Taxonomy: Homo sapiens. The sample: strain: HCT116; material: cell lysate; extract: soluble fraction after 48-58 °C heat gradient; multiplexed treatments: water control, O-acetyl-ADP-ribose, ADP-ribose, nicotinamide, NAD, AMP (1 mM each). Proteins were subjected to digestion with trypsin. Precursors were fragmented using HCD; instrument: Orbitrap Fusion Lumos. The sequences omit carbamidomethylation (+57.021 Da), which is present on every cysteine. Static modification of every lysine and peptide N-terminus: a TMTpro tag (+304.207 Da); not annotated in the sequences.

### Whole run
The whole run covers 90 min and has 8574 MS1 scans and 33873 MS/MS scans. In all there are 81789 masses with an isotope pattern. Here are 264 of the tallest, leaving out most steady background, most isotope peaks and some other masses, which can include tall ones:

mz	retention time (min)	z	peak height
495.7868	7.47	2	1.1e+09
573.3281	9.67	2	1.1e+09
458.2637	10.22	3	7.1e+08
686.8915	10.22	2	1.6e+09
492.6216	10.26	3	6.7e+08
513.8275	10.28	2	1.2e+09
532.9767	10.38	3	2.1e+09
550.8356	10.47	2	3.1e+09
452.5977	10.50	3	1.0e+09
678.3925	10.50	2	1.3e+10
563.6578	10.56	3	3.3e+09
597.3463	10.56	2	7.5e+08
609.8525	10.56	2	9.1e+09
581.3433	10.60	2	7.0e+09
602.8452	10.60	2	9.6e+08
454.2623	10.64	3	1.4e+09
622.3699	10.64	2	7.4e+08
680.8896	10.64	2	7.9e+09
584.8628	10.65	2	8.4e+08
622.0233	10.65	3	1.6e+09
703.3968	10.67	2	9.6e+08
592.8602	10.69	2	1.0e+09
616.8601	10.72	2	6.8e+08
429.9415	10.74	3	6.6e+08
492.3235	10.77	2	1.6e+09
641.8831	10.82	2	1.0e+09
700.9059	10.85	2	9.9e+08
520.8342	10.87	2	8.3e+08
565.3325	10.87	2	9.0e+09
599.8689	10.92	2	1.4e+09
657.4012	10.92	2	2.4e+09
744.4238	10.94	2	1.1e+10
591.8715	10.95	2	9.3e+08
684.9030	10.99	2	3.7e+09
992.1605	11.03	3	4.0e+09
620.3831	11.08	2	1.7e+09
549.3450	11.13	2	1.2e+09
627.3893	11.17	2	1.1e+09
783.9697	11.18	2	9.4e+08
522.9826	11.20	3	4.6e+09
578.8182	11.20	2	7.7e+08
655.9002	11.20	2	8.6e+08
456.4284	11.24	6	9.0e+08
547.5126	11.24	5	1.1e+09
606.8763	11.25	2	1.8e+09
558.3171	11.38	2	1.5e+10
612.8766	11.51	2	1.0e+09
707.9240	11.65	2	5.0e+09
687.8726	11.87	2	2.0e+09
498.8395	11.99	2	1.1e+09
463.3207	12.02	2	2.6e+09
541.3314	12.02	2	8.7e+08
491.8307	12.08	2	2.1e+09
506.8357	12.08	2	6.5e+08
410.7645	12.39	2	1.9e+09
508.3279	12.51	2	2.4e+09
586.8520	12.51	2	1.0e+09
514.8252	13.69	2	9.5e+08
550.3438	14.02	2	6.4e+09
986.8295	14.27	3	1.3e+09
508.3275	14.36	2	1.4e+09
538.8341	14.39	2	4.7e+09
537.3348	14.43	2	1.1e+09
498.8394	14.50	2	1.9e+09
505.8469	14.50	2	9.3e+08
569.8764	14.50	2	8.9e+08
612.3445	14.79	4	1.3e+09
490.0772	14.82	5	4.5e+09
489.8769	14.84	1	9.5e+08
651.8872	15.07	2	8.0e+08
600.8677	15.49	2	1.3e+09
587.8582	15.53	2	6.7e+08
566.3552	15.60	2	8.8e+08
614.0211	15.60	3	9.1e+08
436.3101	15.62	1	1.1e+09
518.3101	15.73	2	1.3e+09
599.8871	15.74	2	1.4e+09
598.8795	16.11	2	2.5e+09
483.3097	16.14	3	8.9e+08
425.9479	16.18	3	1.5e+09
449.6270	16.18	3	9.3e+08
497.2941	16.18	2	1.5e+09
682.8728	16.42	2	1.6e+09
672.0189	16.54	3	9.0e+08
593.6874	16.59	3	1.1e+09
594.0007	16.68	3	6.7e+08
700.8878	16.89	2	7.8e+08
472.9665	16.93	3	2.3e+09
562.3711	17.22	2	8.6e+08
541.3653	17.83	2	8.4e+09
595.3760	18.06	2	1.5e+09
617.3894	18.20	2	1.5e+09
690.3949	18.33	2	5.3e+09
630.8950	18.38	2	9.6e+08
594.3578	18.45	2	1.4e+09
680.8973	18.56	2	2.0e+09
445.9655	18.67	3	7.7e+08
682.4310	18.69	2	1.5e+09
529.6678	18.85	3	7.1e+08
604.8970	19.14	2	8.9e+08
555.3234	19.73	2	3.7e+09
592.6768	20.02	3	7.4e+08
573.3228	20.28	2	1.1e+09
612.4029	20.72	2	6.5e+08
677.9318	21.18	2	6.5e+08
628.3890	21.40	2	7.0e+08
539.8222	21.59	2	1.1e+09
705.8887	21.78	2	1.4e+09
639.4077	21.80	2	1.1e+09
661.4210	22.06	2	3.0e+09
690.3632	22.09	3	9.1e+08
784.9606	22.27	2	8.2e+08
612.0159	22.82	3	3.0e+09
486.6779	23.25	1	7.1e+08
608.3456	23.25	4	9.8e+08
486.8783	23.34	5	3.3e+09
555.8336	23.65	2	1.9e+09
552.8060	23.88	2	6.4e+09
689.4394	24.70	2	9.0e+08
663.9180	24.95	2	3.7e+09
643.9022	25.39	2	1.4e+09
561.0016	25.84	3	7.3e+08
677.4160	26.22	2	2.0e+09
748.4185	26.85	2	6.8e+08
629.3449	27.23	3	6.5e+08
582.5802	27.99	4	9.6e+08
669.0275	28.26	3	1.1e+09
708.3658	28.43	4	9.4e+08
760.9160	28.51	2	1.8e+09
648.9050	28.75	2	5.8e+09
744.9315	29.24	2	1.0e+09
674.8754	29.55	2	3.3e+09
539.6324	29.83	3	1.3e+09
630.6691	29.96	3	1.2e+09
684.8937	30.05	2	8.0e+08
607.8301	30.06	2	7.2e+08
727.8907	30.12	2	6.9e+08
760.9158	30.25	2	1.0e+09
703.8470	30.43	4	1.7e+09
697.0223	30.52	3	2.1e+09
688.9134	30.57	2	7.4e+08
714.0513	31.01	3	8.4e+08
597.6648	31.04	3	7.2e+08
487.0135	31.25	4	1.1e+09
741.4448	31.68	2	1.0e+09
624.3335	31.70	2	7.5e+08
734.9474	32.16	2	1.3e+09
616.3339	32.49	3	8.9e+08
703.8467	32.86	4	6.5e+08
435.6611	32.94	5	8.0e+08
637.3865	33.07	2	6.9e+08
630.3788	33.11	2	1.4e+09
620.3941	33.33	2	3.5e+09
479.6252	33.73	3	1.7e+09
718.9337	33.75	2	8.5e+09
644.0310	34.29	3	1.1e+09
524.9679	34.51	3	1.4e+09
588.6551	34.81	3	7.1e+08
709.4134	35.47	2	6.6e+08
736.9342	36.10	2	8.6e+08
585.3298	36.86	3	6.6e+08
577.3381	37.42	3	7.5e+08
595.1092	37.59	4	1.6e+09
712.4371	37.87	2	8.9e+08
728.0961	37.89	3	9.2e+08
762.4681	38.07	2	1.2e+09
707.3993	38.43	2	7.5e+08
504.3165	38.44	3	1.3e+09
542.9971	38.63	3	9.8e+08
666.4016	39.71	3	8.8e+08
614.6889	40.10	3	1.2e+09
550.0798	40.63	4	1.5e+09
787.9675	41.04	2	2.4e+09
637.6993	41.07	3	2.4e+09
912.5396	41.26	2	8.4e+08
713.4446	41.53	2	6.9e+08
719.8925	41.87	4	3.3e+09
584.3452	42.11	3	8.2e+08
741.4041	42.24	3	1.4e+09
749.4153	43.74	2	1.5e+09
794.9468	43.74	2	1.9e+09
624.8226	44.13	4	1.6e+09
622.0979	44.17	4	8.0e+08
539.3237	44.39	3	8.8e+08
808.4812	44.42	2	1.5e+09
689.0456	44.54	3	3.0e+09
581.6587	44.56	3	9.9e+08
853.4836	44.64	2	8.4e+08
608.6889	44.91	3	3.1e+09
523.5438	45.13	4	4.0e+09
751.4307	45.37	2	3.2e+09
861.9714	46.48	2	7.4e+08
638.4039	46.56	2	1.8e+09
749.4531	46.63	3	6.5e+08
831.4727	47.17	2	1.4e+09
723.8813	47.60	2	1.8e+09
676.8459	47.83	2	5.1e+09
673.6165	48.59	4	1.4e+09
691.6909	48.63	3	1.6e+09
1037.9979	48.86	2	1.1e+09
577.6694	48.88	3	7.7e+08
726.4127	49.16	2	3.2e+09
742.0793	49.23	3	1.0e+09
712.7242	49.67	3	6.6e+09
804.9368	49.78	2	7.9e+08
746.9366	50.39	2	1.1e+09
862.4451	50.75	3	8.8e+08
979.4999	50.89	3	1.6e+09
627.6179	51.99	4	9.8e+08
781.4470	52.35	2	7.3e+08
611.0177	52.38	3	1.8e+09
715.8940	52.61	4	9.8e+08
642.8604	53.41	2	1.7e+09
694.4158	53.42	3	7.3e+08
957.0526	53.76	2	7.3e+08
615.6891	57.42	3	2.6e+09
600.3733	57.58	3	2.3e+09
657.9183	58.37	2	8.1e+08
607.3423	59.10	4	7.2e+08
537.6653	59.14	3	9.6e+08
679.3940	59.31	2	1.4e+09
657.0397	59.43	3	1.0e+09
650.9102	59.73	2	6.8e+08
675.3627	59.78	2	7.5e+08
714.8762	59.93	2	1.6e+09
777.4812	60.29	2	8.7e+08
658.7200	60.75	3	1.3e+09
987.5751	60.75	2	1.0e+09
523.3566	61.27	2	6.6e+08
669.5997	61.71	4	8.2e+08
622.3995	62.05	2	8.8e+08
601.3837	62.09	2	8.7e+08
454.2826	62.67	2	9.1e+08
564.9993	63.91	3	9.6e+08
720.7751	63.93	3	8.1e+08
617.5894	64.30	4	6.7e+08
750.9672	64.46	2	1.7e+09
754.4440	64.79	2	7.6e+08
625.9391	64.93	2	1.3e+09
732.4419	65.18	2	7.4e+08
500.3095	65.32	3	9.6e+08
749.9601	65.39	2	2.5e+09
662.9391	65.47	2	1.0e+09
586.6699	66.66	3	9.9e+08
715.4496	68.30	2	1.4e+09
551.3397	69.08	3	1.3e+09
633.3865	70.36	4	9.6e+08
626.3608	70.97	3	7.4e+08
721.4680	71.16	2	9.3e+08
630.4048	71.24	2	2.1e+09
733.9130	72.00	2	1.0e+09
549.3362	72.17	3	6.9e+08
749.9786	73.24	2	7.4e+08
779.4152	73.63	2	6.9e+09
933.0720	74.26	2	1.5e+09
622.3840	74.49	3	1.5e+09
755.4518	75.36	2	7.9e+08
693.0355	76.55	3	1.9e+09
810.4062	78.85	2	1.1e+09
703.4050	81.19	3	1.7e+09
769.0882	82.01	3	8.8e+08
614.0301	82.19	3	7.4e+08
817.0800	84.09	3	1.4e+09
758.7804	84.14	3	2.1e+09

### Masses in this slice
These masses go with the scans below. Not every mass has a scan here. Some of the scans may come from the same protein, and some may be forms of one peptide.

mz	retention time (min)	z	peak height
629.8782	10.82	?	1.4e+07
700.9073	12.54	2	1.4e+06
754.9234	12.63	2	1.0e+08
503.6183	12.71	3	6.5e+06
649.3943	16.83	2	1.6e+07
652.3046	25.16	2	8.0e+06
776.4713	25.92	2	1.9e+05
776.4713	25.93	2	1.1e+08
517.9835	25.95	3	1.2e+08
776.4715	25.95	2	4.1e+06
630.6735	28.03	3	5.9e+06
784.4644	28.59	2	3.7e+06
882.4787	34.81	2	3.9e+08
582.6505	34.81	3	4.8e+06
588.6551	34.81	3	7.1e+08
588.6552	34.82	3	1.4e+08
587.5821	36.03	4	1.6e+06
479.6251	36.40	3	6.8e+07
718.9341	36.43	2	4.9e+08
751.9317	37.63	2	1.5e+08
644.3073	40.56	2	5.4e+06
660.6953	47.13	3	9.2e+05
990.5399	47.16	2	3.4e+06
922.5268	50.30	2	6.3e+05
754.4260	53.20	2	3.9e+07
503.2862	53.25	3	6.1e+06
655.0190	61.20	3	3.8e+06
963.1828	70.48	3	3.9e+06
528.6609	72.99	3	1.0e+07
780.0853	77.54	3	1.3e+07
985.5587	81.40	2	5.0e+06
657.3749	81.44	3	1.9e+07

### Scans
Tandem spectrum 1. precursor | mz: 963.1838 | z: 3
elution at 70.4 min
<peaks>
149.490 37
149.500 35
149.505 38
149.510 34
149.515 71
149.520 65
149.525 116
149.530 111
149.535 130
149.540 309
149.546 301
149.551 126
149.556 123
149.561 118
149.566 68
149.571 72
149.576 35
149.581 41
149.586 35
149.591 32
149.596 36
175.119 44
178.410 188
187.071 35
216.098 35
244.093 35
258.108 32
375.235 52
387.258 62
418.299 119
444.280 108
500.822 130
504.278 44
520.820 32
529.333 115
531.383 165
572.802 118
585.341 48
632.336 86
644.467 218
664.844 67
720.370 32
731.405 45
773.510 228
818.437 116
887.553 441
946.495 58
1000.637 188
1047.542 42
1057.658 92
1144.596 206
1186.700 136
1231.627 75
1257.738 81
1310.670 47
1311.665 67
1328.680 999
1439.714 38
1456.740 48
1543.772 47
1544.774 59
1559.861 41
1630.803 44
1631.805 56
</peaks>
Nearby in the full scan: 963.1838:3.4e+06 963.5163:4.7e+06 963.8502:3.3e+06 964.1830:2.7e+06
Top candidate: ILLENLGEASSQPSPTQSVQETVR (high)
Fragment annotation: y_1 at 175.119, int(GE) at 187.071, int(SQ) at 216.098, int(EN) at 244.093, int(QE) at 258.108, y_3 at 375.235, b_1 at 418.299, y_4 at 504.278, b_2 at 531.383, y_10^2 at 572.802, y_5 at 632.336, b_3 at 644.467, y_12^2 at 664.844, y_6 at 731.405, b_4 at 773.510, y_7 at 818.437, b_5 at 887.553, y_8 at 946.495, b_6 at 1000.637, y_9 at 1047.542, b_7 at 1057.658, y_10 at 1144.596, b_8 at 1186.700, y_11 at 1231.627, b_9 at 1257.738, y_12-H2O at 1310.670, y_12-NH3 at 1311.665, y_12 at 1328.680, y_13-NH3 at 1439.714, y_13 at 1456.740, y_14 at 1543.772, y_14 iso1 at 1544.774, b_12 at 1559.861, y_15 at 1630.803, y_15 iso1 at 1631.805

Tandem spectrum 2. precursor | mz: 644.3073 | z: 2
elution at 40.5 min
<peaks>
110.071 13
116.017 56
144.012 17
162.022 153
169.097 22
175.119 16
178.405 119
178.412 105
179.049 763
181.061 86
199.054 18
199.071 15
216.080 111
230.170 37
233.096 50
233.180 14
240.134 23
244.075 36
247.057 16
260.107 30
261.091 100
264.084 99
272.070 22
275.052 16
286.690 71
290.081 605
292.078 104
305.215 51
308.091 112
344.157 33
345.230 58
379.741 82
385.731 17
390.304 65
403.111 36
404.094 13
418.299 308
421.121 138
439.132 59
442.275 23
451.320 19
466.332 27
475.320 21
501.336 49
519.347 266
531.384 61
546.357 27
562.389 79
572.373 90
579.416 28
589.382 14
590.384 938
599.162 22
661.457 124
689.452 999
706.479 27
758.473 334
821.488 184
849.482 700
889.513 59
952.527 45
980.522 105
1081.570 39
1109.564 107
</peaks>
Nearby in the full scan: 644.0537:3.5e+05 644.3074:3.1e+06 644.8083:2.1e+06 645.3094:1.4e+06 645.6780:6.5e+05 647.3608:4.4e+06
Top candidate: LTAVCMEC (high)
Fragment annotation: y_1 at 179.049, int(ME-CO) at 233.096, int(VC) at 260.107, int(ME) at 261.091, int(CM-CO) at 264.084, y_2-H2O at 290.081, int(CM) at 292.078, tag ion at 305.215, y_2 at 308.091, a_1 at 390.304, b_1 at 418.299, y_3-H2O at 421.121, y_3 at 439.132, b_2-H2O at 501.336, b_2 at 519.347, a_3 at 562.389, b_3-H2O at 572.373, b_3 at 590.384, y_4 at 599.162, a_4 at 661.457, b_4 at 689.452, a_5 at 821.488, b_5 at 849.482, a_6 at 952.527, b_6 at 980.522, a_7 at 1081.570, b_7 at 1109.564

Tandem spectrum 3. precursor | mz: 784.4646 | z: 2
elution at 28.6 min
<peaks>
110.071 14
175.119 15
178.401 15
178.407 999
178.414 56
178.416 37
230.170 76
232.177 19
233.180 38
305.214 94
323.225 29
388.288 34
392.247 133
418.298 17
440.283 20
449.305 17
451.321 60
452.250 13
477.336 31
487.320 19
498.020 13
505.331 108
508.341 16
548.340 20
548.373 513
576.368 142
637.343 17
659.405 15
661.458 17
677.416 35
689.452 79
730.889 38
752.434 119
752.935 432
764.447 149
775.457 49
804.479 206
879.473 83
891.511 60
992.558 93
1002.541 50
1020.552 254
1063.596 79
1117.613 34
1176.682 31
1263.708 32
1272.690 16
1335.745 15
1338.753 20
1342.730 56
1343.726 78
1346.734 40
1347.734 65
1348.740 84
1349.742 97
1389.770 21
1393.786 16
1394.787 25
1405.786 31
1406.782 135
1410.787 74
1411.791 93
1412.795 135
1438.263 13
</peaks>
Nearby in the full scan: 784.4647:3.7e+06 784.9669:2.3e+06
Top candidate: SIALDSEPK (high)
Fragment annotation: tag ion at 305.214, b_1 at 392.247, y_1 at 451.321, a_2 at 477.336, b_2-H2O at 487.320, b_2 at 505.331, y_2 at 548.373, b_3 at 576.368, y_3-H2O at 659.405, a_4 at 661.458, y_3 at 677.416, b_4 at 689.452, y_4 at 764.447, p-H2O^2 at 775.457, b_5 at 804.479, y_5 at 879.473, b_6 at 891.511, y_6 at 992.558, b_7-H2O at 1002.541, b_7 at 1020.552, y_7 at 1063.596, b_8 at 1117.613, y_8 at 1176.682

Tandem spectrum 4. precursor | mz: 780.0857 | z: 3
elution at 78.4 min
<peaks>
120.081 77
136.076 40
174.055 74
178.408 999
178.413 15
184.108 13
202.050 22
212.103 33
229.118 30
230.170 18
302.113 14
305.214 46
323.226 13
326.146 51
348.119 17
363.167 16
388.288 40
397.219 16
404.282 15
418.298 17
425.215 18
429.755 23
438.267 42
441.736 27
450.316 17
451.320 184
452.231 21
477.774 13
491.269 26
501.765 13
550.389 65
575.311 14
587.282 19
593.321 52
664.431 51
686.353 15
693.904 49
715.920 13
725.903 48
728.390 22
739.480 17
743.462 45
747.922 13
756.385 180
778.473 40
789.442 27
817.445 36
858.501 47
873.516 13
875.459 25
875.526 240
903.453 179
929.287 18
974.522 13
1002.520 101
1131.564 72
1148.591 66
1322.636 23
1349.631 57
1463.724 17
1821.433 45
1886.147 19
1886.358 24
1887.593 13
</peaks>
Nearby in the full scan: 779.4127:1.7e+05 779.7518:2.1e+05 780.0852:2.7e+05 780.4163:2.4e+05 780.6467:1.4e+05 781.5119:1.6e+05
Top candidate: none found

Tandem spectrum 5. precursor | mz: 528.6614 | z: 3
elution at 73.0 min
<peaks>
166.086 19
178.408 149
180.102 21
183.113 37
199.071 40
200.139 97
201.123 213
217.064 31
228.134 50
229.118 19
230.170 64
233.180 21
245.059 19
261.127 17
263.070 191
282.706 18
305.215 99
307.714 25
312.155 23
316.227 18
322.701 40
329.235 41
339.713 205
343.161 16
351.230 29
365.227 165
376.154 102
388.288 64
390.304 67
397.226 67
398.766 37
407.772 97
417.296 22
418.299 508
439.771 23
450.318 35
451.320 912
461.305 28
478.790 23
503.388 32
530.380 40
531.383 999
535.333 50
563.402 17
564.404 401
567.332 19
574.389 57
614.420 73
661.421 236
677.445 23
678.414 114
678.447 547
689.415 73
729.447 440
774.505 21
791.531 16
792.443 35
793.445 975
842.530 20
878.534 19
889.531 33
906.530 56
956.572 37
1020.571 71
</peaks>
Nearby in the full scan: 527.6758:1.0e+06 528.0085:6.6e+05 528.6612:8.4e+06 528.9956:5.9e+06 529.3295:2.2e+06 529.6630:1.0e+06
Top candidate: LLM[+15.9949]DINLK (high)
Fragment annotation: int(IN-CO) at 200.139, int(DI-CO) at 201.123, int(IN) at 228.134, int(DI) at 229.118, int(LM[+15.9949]) at 261.127, int(M[+15.9949]D) at 263.070, y_2^2 at 282.706, tag ion at 305.215, int(DIN) at 343.161, int(LM[+15.9949]D) at 376.154, a_1 at 390.304, b_1 at 418.299, y_1 at 451.320, a_2 at 503.388, b_2 at 531.383, y_2 at 564.404, b_3-CH4SO at 614.420, y_3-NH3 at 661.421, b_3 at 678.414, y_3 at 678.447, b_4-CH4SO at 729.447, y_4-NH3 at 774.505, y_4 at 791.531, b_4 at 793.445, b_5-CH4SO at 842.530, a_5 at 878.534, y_5-NH3 at 889.531, b_5 at 906.530, b_6-CH4SO at 956.572, b_6 at 1020.571

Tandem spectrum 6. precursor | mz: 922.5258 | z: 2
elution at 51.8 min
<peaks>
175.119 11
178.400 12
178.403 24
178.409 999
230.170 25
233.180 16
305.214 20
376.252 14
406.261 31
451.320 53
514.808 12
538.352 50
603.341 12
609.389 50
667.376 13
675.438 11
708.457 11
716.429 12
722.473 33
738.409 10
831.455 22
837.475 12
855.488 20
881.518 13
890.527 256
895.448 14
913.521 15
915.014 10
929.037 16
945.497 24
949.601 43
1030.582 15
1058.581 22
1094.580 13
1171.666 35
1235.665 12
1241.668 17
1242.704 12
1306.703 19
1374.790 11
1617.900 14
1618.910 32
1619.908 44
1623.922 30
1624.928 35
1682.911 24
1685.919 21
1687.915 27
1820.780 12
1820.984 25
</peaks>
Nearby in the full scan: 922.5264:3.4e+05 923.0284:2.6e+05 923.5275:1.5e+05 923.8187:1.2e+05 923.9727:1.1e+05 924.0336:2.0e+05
Top candidate: TGGM[+15.9949]LDNILASK (fairly high)
Fragment annotation: tag ion at 305.214, b_1 at 406.261, y_1 at 451.320, y_2 at 538.352, b_4-CH4SO at 603.341, y_3 at 609.389, b_5-CH4SO at 716.429, y_4 at 722.473, b_6-CH4SO at 831.455, p-CH4SO^2 at 890.527, b_6 at 895.448, p-H2O^2 at 913.521, b_7-CH4SO at 945.497, y_6 at 949.601, b_8-CH4SO at 1058.581, b_9-CH4SO at 1171.666, b_9 at 1235.665, b_10-CH4SO at 1242.704, b_10 at 1306.703, y_11-CH4SO at 1374.790

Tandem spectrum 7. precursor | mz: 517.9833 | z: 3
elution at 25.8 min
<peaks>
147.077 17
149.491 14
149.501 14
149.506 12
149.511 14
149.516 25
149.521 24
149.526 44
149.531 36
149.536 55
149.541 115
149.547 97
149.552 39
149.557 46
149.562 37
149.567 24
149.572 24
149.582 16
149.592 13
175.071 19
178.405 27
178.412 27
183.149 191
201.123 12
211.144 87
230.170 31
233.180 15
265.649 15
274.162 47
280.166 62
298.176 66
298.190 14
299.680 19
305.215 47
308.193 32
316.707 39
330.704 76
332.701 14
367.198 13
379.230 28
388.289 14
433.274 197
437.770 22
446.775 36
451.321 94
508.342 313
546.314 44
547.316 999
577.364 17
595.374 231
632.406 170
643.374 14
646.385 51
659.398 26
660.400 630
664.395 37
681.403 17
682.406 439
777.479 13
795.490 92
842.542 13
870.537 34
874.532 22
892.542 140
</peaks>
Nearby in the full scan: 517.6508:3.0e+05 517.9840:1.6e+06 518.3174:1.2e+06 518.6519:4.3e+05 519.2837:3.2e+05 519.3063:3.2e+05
Top candidate: QNLPLSSGK (high)
Fragment annotation: int(SS-CO) at 147.077, int(SS) at 175.071, int(LP-CO) at 183.149, int(LS) at 201.123, int(LP) at 211.144, int(PLS-H2O) at 280.166, int(PLS) at 298.176, y_3^2 at 298.190, tag ion at 305.215, y_4-H2O^2 at 332.701, b_1 at 433.274, y_6-H2O^2 at 437.770, y_6^2 at 446.775, y_1 at 451.321, y_2 at 508.342, b_2 at 547.316, y_3-H2O at 577.364, y_3 at 595.374, a_3 at 632.406, b_3-NH3 at 643.374, b_3 at 660.400, y_4-H2O at 664.395, y_4 at 682.406, y_5-H2O at 777.479, y_5 at 795.490, a_5 at 842.542, b_5 at 870.537, y_6-H2O at 874.532, y_6 at 892.542

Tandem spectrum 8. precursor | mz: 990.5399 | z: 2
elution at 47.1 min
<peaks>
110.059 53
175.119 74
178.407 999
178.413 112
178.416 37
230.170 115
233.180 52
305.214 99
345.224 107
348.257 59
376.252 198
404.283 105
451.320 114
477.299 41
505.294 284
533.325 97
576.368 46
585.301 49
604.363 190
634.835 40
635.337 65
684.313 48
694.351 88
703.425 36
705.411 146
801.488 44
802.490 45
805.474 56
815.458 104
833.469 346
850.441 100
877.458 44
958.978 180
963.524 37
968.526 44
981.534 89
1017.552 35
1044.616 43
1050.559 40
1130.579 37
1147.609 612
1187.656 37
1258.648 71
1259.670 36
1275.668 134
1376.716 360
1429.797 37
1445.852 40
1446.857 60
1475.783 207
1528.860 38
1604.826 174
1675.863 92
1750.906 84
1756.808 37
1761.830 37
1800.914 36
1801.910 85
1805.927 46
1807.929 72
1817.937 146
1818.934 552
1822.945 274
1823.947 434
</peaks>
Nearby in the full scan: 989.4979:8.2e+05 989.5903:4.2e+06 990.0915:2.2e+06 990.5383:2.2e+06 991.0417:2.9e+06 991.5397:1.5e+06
Top candidate: AEVTQPSLGVGYELGR (high)
Fragment annotation: y_1 at 175.119, tag ion at 305.214, y_3 at 345.224, a_1 at 348.257, b_1 at 376.252, a_2 at 477.299, b_2 at 505.294, a_3 at 576.368, b_3 at 604.363, y_6 at 694.351, b_4 at 705.411, a_5 at 805.474, b_5-H2O at 815.458, b_5 at 833.469, y_8 at 850.441, y_9 at 963.524, p-H2O^2 at 981.534, b_7 at 1017.552, y_10 at 1050.559, y_11-NH3 at 1130.579, y_11 at 1147.609, b_9 at 1187.656, y_12-NH3 at 1258.648, y_12 at 1275.668, y_13 at 1376.716, y_14 at 1475.783, y_15 at 1604.826

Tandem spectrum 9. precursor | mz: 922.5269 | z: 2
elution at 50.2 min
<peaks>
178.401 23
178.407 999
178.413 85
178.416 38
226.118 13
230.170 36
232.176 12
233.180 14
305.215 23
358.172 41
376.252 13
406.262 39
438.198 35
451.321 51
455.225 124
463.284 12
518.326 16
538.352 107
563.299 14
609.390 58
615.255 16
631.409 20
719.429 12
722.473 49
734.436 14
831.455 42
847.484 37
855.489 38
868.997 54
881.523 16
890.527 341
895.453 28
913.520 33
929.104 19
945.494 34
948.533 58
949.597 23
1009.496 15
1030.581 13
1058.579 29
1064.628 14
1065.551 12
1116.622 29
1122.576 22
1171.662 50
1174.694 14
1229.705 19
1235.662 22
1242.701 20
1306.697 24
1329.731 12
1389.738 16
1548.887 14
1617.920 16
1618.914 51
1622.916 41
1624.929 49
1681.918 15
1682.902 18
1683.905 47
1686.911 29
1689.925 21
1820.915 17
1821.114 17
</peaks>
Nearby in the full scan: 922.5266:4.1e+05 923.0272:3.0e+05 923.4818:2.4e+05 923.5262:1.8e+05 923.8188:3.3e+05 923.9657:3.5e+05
Same precursor as scan 6, but 2 min earlier. The peaks in common include that scan's b_6, b_9, b_10, y_1, y_2, y_3, y_4 and y_6.
Top candidate: TGGM[+15.9949]LDNILASK (high)
Fragment annotation: tag ion at 305.215, b_1 at 406.262, y_1 at 451.321, b_2 at 463.284, y_2 at 538.352, y_3 at 609.390, y_4 at 722.473, b_6-CH4SO at 831.455, p-CH4SO^2 at 890.527, b_6 at 895.453, p-H2O^2 at 913.520, b_7-CH4SO at 945.494, y_6 at 949.597, b_7 at 1009.496, b_8-CH4SO at 1058.579, y_7 at 1064.628, b_8 at 1122.576, b_9-CH4SO at 1171.662, b_9 at 1235.662, b_10-CH4SO at 1242.701, b_10 at 1306.697, b_11-CH4SO at 1329.731

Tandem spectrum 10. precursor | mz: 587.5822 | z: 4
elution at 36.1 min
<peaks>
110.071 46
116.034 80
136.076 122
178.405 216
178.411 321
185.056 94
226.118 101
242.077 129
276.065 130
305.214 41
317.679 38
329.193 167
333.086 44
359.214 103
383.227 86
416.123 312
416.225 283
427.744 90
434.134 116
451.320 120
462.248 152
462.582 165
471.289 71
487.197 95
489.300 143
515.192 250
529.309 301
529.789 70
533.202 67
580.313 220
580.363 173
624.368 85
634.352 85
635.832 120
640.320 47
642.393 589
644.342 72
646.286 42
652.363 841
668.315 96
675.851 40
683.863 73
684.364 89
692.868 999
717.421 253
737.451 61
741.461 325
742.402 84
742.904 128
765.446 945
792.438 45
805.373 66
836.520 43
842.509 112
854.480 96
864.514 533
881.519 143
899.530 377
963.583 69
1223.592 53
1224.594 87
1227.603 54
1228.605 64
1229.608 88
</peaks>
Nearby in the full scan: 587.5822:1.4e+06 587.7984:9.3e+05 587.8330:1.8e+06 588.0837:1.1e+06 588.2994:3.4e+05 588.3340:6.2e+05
Top candidate: PSYLVVPQTGFHHEK (high)
Fragment annotation: H immonium at 110.071, Y immonium at 136.076, int(PQ) at 226.118, tag ion at 305.214, y_3^2 at 359.214, y_4^2 at 427.744, y_1 at 451.320, y_9^3 at 462.248, y_9^3 iso1 at 462.582, b_2-H2O at 471.289, b_2 at 489.300, y_6^2 at 529.789, y_7^2 at 580.313, y_2 at 580.363, a_3 at 624.368, b_3-H2O at 634.352, y_8-NH3^2 at 635.832, y_8^2 at 644.342, b_3 at 652.363, int(PQTGFH) at 668.315, y_9-H2O^2 at 683.863, y_9-H2O^2 iso1 at 684.364, y_9^2 at 692.868, y_3 at 717.421, a_4 at 737.451, y_10^2 at 742.402, y_10^2 iso1 at 742.904, b_4 at 765.446, a_5 at 836.520, y_4 at 854.480, b_5 at 864.514, b_6 at 963.583

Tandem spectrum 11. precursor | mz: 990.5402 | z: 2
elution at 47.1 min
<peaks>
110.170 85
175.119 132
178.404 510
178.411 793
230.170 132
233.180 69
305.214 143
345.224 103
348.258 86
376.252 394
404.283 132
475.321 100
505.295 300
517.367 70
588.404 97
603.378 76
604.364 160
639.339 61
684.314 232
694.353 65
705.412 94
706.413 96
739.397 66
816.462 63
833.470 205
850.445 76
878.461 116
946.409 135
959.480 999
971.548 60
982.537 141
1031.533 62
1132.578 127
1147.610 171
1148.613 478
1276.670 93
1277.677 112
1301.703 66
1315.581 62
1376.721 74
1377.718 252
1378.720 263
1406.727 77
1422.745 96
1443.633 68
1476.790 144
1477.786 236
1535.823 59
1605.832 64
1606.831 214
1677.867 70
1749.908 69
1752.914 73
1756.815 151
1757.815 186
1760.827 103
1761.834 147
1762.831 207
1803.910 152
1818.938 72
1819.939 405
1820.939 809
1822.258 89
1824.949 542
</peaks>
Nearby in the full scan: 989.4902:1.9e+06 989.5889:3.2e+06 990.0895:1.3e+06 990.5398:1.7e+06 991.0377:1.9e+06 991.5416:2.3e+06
The same precursor as scan 8 and at about the same time. The peaks in common include that scan's b_4, b_5, y_1, y_3, y_6, y_8, y_11 and y_13.
Top candidate: AEVTQPSLGVGYELGR (high)
Fragment annotation: y_1 at 175.119, tag ion at 305.214, y_3 at 345.224, a_1 at 348.258, b_1 at 376.252, b_2 at 505.295, b_3 at 604.364, y_6 at 694.353, b_4 at 705.412, b_5 at 833.470, y_8 at 850.445, y_11 at 1147.610, y_13 at 1376.721

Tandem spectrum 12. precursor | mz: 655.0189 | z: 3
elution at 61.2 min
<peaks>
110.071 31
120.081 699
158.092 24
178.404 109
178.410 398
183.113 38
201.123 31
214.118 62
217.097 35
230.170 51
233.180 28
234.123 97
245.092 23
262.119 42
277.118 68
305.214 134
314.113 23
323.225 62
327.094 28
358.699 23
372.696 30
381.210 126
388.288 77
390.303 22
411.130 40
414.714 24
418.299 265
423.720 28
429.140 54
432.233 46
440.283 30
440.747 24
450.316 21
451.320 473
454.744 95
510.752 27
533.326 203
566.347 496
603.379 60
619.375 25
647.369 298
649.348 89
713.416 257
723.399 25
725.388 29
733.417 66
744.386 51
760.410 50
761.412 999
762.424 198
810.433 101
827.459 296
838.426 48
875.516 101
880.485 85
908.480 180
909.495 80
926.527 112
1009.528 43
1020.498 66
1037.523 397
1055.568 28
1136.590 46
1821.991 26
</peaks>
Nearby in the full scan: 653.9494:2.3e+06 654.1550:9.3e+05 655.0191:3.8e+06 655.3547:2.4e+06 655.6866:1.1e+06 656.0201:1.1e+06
Top candidate: LDNNFEVNFDK (high)
Fragment annotation: F immonium at 120.081, int(VN) at 214.118, int(NF-CO) at 234.123, int(NF) at 262.119, int(FE) at 277.118, tag ion at 305.214, a_1 at 390.303, b_1 at 418.299, y_1 at 451.320, b_2 at 533.326, y_2 at 566.347, a_3 at 619.375, b_3 at 647.369, p-NH3^3 at 649.348, y_3 at 713.416, a_4 at 733.417, b_4-NH3 at 744.386, b_4 at 761.412, y_4-NH3 at 810.433, y_4 at 827.459, a_5 at 880.485, b_5 at 908.480, y_5-NH3 at 909.495, y_5 at 926.527, a_6 at 1009.528, b_6-NH3 at 1020.498, b_6 at 1037.523, y_6 at 1055.568, b_7 at 1136.590

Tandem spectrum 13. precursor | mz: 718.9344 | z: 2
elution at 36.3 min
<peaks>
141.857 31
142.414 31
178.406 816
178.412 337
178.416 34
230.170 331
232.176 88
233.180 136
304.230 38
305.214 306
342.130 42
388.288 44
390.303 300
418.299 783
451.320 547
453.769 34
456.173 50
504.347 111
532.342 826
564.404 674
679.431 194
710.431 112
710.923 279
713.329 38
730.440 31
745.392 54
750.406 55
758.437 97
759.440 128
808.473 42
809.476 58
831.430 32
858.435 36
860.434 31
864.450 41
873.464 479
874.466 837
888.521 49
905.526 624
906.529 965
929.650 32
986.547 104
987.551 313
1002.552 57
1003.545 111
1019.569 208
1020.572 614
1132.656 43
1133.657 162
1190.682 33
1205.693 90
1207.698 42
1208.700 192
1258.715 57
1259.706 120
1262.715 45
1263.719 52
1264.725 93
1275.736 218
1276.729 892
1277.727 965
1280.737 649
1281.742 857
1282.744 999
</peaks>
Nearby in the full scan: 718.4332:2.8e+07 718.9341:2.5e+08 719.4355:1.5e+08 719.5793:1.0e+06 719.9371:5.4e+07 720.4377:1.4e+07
Top candidate: LNPEDIK (high)
Fragment annotation: tag ion at 305.214, int(PED) at 342.130, a_1 at 390.303, b_1 at 418.299, y_1 at 451.320, int(NPED) at 456.173, a_2 at 504.347, b_2 at 532.342, y_2 at 564.404, y_3 at 679.431, a_4 at 730.440, b_4 at 758.437, y_4 at 808.473, b_5 at 873.464, y_5 at 905.526, b_6 at 986.547, y_6-NH3 at 1002.552, y_6 at 1019.569

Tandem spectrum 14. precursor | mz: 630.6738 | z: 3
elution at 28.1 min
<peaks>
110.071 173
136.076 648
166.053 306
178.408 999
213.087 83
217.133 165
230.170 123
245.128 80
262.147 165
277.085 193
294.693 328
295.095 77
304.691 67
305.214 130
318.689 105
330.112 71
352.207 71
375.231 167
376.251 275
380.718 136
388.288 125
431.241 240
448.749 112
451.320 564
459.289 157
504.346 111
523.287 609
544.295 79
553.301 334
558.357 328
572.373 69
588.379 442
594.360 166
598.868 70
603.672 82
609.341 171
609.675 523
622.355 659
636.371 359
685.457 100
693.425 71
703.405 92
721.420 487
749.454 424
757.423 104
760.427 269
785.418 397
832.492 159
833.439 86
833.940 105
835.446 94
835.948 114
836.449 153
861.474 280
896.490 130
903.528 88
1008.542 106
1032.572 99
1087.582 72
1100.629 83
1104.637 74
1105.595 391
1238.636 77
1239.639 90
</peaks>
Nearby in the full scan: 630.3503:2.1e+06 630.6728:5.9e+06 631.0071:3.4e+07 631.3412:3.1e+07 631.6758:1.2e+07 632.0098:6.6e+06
Top candidate: AM[+15.9949]VYPFTGDHK (high)
Fragment annotation: H immonium at 110.071, Y immonium at 136.076, int(PF-CO) at 217.133, int(PF) at 245.128, y_2^2 at 294.693, tag ion at 305.214, y_3^2 at 352.207, b_1 at 376.251, y_4^2 at 380.718, y_5^2 at 431.241, y_1 at 451.320, b_2-CH4SO at 459.289, b_2 at 523.287, y_7-H2O^2 at 544.295, y_7^2 at 553.301, b_3-CH4SO at 558.357, y_2 at 588.379, a_3 at 594.360, p-CH4SO^3 at 609.341, b_3 at 622.355, y_3 at 703.405, b_4-CH4SO at 721.420, a_4 at 757.423, y_4 at 760.427, b_4 at 785.418, y_5 at 861.474, y_6 at 1008.542, y_7-H2O at 1087.582, y_7 at 1105.595, b_9-CH4SO at 1238.636, b_9-CH4SO iso1 at 1239.639

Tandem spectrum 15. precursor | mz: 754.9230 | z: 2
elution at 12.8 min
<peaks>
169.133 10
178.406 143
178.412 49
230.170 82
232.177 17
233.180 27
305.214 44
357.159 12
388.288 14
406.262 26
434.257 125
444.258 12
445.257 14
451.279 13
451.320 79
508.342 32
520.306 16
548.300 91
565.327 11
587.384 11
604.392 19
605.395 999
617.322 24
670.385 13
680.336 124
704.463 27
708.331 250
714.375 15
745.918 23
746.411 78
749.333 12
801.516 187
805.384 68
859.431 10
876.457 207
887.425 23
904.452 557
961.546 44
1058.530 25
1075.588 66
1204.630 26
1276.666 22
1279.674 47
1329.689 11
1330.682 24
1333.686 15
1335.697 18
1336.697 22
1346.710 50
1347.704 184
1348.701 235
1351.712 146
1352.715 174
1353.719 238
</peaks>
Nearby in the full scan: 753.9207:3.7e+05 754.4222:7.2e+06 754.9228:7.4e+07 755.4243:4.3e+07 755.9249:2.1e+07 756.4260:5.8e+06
Top candidate: ENCPVPGK (high)
Fragment annotation: tag ion at 305.214, int(CPV) at 357.159, a_1 at 406.262, b_1 at 434.257, y_1 at 451.320, y_2 at 508.342, a_2 at 520.306, b_2 at 548.300, y_3-H2O at 587.384, y_3 at 605.395, a_3 at 680.336, y_4 at 704.463, b_3 at 708.331, p-H2O^2 at 745.918, p-NH3^2 at 746.411, y_5 at 801.516, b_4 at 805.384, a_5 at 876.457, b_5-NH3 at 887.425, b_5 at 904.452, y_6 at 961.546, b_7 at 1058.530, y_7 at 1075.588

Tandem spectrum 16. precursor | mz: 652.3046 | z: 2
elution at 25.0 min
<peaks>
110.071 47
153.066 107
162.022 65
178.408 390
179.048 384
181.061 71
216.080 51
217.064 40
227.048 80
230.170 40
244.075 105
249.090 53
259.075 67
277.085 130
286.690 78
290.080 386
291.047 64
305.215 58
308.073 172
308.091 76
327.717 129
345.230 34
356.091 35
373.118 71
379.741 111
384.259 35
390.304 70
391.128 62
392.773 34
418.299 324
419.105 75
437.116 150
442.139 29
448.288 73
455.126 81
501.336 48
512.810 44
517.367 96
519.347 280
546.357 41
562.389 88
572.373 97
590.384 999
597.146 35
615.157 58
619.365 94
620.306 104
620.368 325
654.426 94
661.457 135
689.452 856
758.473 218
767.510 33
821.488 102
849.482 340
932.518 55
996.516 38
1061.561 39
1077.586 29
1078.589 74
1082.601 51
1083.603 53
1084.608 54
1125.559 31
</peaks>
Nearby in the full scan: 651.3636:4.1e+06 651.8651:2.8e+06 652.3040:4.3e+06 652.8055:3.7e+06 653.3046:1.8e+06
Relative to scan 2, this peptide measures about 15.99 Da heavier. The peaks in common include that scan's b_1, b_2, b_3, b_4, b_5, y_1 and y_2. Moved by the same mass: scan 2's b_6 to 996.516, b_7 to 1125.559, y_3 to 455.126, y_4 to 615.157.
Top candidate: LTAVCM[+15.9949]EC (high)
Fragment annotation: y_1 at 179.048, int(M[+15.9949]E-CO) at 249.090, int(M[+15.9949]E-H2O) at 259.075, int(M[+15.9949]E) at 277.085, y_2-H2O at 290.080, tag ion at 305.215, int(CM[+15.9949]) at 308.073, y_2 at 308.091, a_1 at 390.304, y_3-CH4SO at 391.128, b_1 at 418.299, y_3-H2O at 437.116, y_3 at 455.126, b_2-H2O at 501.336, b_2 at 519.347, a_3 at 562.389, b_3-H2O at 572.373, b_3 at 590.384, y_4-H2O at 597.146, y_4 at 615.157, p-CH4SO^2 at 620.306, a_4 at 661.457, b_4 at 689.452, a_5 at 821.488, b_5 at 849.482, b_6-CH4SO at 932.518, b_6 at 996.516, b_7-CH4SO at 1061.561, b_7 at 1125.559

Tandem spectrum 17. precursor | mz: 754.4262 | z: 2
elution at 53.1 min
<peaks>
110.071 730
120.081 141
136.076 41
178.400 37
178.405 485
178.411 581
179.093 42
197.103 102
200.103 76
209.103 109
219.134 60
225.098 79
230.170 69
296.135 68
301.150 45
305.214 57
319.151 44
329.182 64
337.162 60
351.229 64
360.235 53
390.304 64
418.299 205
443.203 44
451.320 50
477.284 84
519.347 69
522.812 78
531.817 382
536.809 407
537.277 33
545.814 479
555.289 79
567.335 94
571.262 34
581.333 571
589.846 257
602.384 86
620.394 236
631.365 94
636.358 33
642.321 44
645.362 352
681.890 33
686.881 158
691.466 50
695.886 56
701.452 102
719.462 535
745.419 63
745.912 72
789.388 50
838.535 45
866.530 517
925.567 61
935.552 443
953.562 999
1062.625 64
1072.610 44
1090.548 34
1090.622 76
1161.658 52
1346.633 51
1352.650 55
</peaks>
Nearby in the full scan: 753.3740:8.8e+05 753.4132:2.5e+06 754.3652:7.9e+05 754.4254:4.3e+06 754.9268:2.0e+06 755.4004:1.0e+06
Top candidate: ITTVFSHAQTV (high)
Fragment annotation: H immonium at 110.071, F immonium at 120.081, int(SH-CO) at 197.103, int(AQ) at 200.103, int(HA) at 209.103, y_2 at 219.134, int(SH) at 225.098, int(SHA) at 296.135, int(AQT) at 301.150, tag ion at 305.214, y_3-H2O at 329.182, int(HAQ) at 337.162, a_1 at 390.304, b_1 at 418.299, int(FSHA) at 443.203, b_2 at 519.347, b_7-H2O^2 at 536.809, y_5-H2O at 537.277, b_7^2 at 545.814, y_5 at 555.289, b_8^2 at 581.333, b_3-H2O at 602.384, b_3 at 620.394, b_9-H2O^2 at 636.358, y_6 at 642.321, b_9^2 at 645.362, b_10-H2O^2 at 686.881, a_4 at 691.466, b_10^2 at 695.886, b_4-H2O at 701.452, b_4 at 719.462, p-H2O^2 at 745.419, p-NH3^2 at 745.912, y_7 at 789.388, a_5 at 838.535, b_5 at 866.530, a_6 at 925.567, b_6-H2O at 935.552, b_6 at 953.562, a_7 at 1062.625, b_7-H2O at 1072.610, y_10 at 1090.548, b_7 at 1090.622, b_8 at 1161.658

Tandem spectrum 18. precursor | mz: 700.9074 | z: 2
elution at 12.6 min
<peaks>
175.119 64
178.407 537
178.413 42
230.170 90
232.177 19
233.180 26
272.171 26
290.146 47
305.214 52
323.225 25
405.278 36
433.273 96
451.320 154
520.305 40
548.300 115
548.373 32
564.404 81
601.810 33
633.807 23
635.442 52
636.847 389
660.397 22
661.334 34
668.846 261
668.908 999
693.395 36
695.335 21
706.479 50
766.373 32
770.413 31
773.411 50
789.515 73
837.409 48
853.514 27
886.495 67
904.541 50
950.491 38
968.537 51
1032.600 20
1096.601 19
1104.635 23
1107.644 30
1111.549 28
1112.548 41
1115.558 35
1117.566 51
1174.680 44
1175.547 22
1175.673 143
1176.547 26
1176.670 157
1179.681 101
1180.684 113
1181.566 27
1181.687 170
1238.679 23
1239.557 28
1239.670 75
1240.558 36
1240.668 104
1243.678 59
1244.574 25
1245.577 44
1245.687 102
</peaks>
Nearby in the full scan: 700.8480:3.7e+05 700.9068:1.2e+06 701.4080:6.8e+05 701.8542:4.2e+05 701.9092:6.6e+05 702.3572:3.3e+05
Top candidate: QDM[+15.9949]AALK (high)
Fragment annotation: tag ion at 305.214, a_1 at 405.278, b_1 at 433.273, y_1 at 451.320, a_2 at 520.305, b_2 at 548.300, y_2 at 564.404, y_3 at 635.442, p-CH4SO^2 at 668.908, b_3 at 695.335, y_4 at 706.479, b_4 at 766.373, b_5-CH4SO at 773.411, y_5-CH4SO at 789.515, b_5 at 837.409, y_5 at 853.514, b_6-CH4SO at 886.495, y_6-CH4SO at 904.541, b_6 at 950.491, y_6 at 968.537

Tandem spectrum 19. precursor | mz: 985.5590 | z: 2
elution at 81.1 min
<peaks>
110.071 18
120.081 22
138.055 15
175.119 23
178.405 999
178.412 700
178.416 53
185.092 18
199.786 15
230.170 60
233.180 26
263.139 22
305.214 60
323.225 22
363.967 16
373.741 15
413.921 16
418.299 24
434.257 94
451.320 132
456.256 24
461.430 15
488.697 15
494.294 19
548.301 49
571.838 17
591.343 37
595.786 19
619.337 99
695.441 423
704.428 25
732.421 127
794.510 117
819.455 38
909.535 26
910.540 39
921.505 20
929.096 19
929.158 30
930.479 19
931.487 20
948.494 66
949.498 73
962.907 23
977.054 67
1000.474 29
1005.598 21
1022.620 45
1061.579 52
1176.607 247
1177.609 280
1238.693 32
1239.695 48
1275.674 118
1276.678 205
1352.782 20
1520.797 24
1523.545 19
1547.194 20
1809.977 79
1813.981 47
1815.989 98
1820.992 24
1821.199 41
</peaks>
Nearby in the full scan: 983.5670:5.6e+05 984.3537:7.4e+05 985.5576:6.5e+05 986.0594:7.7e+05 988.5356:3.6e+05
Top candidate: ENALSELDVPFK (high)
Fragment annotation: F immonium at 120.081, tag ion at 305.214, b_1 at 434.257, y_1 at 451.320, b_2 at 548.301, a_3 at 591.343, b_3 at 619.337, y_3 at 695.441, a_4 at 704.428, b_4 at 732.421, y_4 at 794.510, b_5 at 819.455, y_5 at 909.535, b_6-H2O at 930.479, b_6-H2O iso1 at 931.487, b_6 at 948.494, b_6 iso1 at 949.498, y_6-NH3 at 1005.598, y_6 at 1022.620, b_7 at 1061.579, b_8 at 1176.607, b_8 iso1 at 1177.609, y_8 at 1238.693, y_8 iso1 at 1239.695, b_9 at 1275.674

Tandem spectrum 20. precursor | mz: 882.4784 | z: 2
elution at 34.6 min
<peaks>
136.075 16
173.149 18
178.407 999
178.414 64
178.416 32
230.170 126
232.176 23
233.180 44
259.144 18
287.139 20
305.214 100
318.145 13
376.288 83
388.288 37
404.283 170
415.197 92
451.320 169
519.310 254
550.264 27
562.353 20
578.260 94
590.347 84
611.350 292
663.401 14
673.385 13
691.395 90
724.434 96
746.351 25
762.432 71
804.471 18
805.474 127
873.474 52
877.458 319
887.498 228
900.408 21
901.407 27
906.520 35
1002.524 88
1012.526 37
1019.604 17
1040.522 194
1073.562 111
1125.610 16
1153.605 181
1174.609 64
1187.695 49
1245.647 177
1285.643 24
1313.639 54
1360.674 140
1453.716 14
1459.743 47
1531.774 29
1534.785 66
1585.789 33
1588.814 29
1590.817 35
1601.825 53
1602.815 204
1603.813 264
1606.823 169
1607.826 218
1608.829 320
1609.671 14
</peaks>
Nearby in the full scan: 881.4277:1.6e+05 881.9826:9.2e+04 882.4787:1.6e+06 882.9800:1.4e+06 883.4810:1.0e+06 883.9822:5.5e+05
Top candidate: VDATADYICK (high)
Fragment annotation: Y immonium at 136.075, tag ion at 305.214, a_1 at 376.288, b_1 at 404.283, y_1 at 451.320, b_2 at 519.310, a_3 at 562.353, b_3 at 590.347, y_2 at 611.350, a_4 at 663.401, b_4-H2O at 673.385, b_4 at 691.395, y_3 at 724.434, b_5 at 762.432, p-H2O^2 at 873.474, b_6 at 877.458, y_4 at 887.498, y_5 at 1002.524, a_7 at 1012.526, b_7 at 1040.522, y_6 at 1073.562, a_8 at 1125.610, b_8 at 1153.605, y_7 at 1174.609, y_8 at 1245.647, a_9 at 1285.643, b_9 at 1313.639, y_9 at 1360.674

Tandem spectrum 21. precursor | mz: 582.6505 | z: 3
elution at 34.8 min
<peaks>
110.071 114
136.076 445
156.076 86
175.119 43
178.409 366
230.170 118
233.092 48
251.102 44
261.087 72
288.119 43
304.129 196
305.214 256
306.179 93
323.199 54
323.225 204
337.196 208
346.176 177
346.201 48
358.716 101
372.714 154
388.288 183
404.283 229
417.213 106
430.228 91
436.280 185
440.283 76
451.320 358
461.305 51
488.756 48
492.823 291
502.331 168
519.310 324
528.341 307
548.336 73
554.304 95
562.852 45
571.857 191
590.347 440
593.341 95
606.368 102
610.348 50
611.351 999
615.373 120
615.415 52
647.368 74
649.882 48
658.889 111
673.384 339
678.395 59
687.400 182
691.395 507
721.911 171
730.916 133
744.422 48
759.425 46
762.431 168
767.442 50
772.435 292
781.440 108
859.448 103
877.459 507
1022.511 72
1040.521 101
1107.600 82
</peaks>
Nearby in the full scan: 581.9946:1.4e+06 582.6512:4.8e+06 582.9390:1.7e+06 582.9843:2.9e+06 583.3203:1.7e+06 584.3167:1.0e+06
Top candidate: not identified

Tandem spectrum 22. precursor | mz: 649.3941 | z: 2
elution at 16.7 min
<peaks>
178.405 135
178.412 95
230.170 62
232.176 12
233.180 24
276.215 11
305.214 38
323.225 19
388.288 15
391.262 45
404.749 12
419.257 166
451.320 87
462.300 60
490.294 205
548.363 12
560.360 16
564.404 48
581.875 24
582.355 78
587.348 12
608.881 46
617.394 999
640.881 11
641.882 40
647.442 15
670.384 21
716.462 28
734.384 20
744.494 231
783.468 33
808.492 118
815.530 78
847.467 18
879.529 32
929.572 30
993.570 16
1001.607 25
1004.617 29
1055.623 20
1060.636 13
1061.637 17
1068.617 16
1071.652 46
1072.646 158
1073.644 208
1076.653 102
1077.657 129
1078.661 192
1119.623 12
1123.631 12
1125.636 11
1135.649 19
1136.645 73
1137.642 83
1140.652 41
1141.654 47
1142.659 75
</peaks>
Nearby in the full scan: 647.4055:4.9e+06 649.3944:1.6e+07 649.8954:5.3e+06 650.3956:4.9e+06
Top candidate: unassigned

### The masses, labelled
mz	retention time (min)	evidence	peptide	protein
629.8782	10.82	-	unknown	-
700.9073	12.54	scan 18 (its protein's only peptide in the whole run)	QDM[+15.9949]AALK	CARS2 (rests on one peptide)
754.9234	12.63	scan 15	ENCPVPGK	TK1
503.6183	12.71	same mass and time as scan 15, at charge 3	ENCPVPGK	TK1
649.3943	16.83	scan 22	unknown	-
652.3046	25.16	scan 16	LTAVCM[+15.9949]EC	TK1
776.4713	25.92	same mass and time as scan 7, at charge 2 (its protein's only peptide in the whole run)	QNLPLSSGK	MPST (rests on one peptide)
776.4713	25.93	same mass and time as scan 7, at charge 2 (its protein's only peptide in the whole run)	QNLPLSSGK	MPST (rests on one peptide)
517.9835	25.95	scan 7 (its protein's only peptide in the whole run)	QNLPLSSGK	MPST (rests on one peptide)
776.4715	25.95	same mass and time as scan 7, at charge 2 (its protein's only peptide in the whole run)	QNLPLSSGK	MPST (rests on one peptide)
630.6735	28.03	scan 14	AM[+15.9949]VYPFTGDHK	ACLY
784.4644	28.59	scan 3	SIALDSEPK	VPS13C
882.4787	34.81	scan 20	VDATADYICK	ACLY
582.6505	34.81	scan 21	unknown	-
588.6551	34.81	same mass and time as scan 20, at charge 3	VDATADYICK	ACLY
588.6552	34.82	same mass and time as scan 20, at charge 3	VDATADYICK	ACLY
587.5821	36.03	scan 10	PSYLVVPQTGFHHEK	VPS13C
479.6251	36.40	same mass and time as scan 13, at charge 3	LNPEDIK	ACLY
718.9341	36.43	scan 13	LNPEDIK	ACLY
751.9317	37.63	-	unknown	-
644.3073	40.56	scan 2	LTAVCMEC	TK1
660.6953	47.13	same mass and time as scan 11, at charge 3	AEVTQPSLGVGYELGR	DNPH1
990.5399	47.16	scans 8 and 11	AEVTQPSLGVGYELGR	DNPH1
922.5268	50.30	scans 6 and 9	TGGM[+15.9949]LDNILASK	ACLY
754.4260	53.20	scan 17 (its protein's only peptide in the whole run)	ITTVFSHAQTV	RPS27 (or a close relative) (rests on one peptide)
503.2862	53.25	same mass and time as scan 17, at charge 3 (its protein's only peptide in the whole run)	ITTVFSHAQTV	RPS27 (or a close relative) (rests on one peptide)
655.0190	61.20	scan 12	LDNNFEVNFDK	VPS13C
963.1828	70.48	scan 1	ILLENLGEASSQPSPTQSVQETVR	VPS13C
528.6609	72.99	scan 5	LLM[+15.9949]DINLK	VPS13C
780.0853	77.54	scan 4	unknown	-
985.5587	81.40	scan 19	ENALSELDVPFK	VPS13C
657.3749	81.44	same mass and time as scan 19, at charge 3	ENALSELDVPFK	VPS13C

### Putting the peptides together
- Scans 1, 3, 5, 10, 12 and 19: 6 peptides of Intermembrane lipid transfer protein VPS13C (VPS13C, Q709C8). These scans cover residues 45-56, 696-710, 1754-1761, 1881-1904, 3156-3166 and 3230-3238 of its 3753 residues.
- Scans 2, 15 and 16: 2 peptides of Thymidine kinase, cytosolic (TK1, P04183). These scans cover residues 149-156 and 204-211 of its 234 residues.
- Scans 6, 9, 13, 14 and 20: 4 peptides of ATP-citrate synthase (ACLY, P53396). These scans cover residues 160-166, 221-230, 528-538 and 639-650 of its 1101 residues.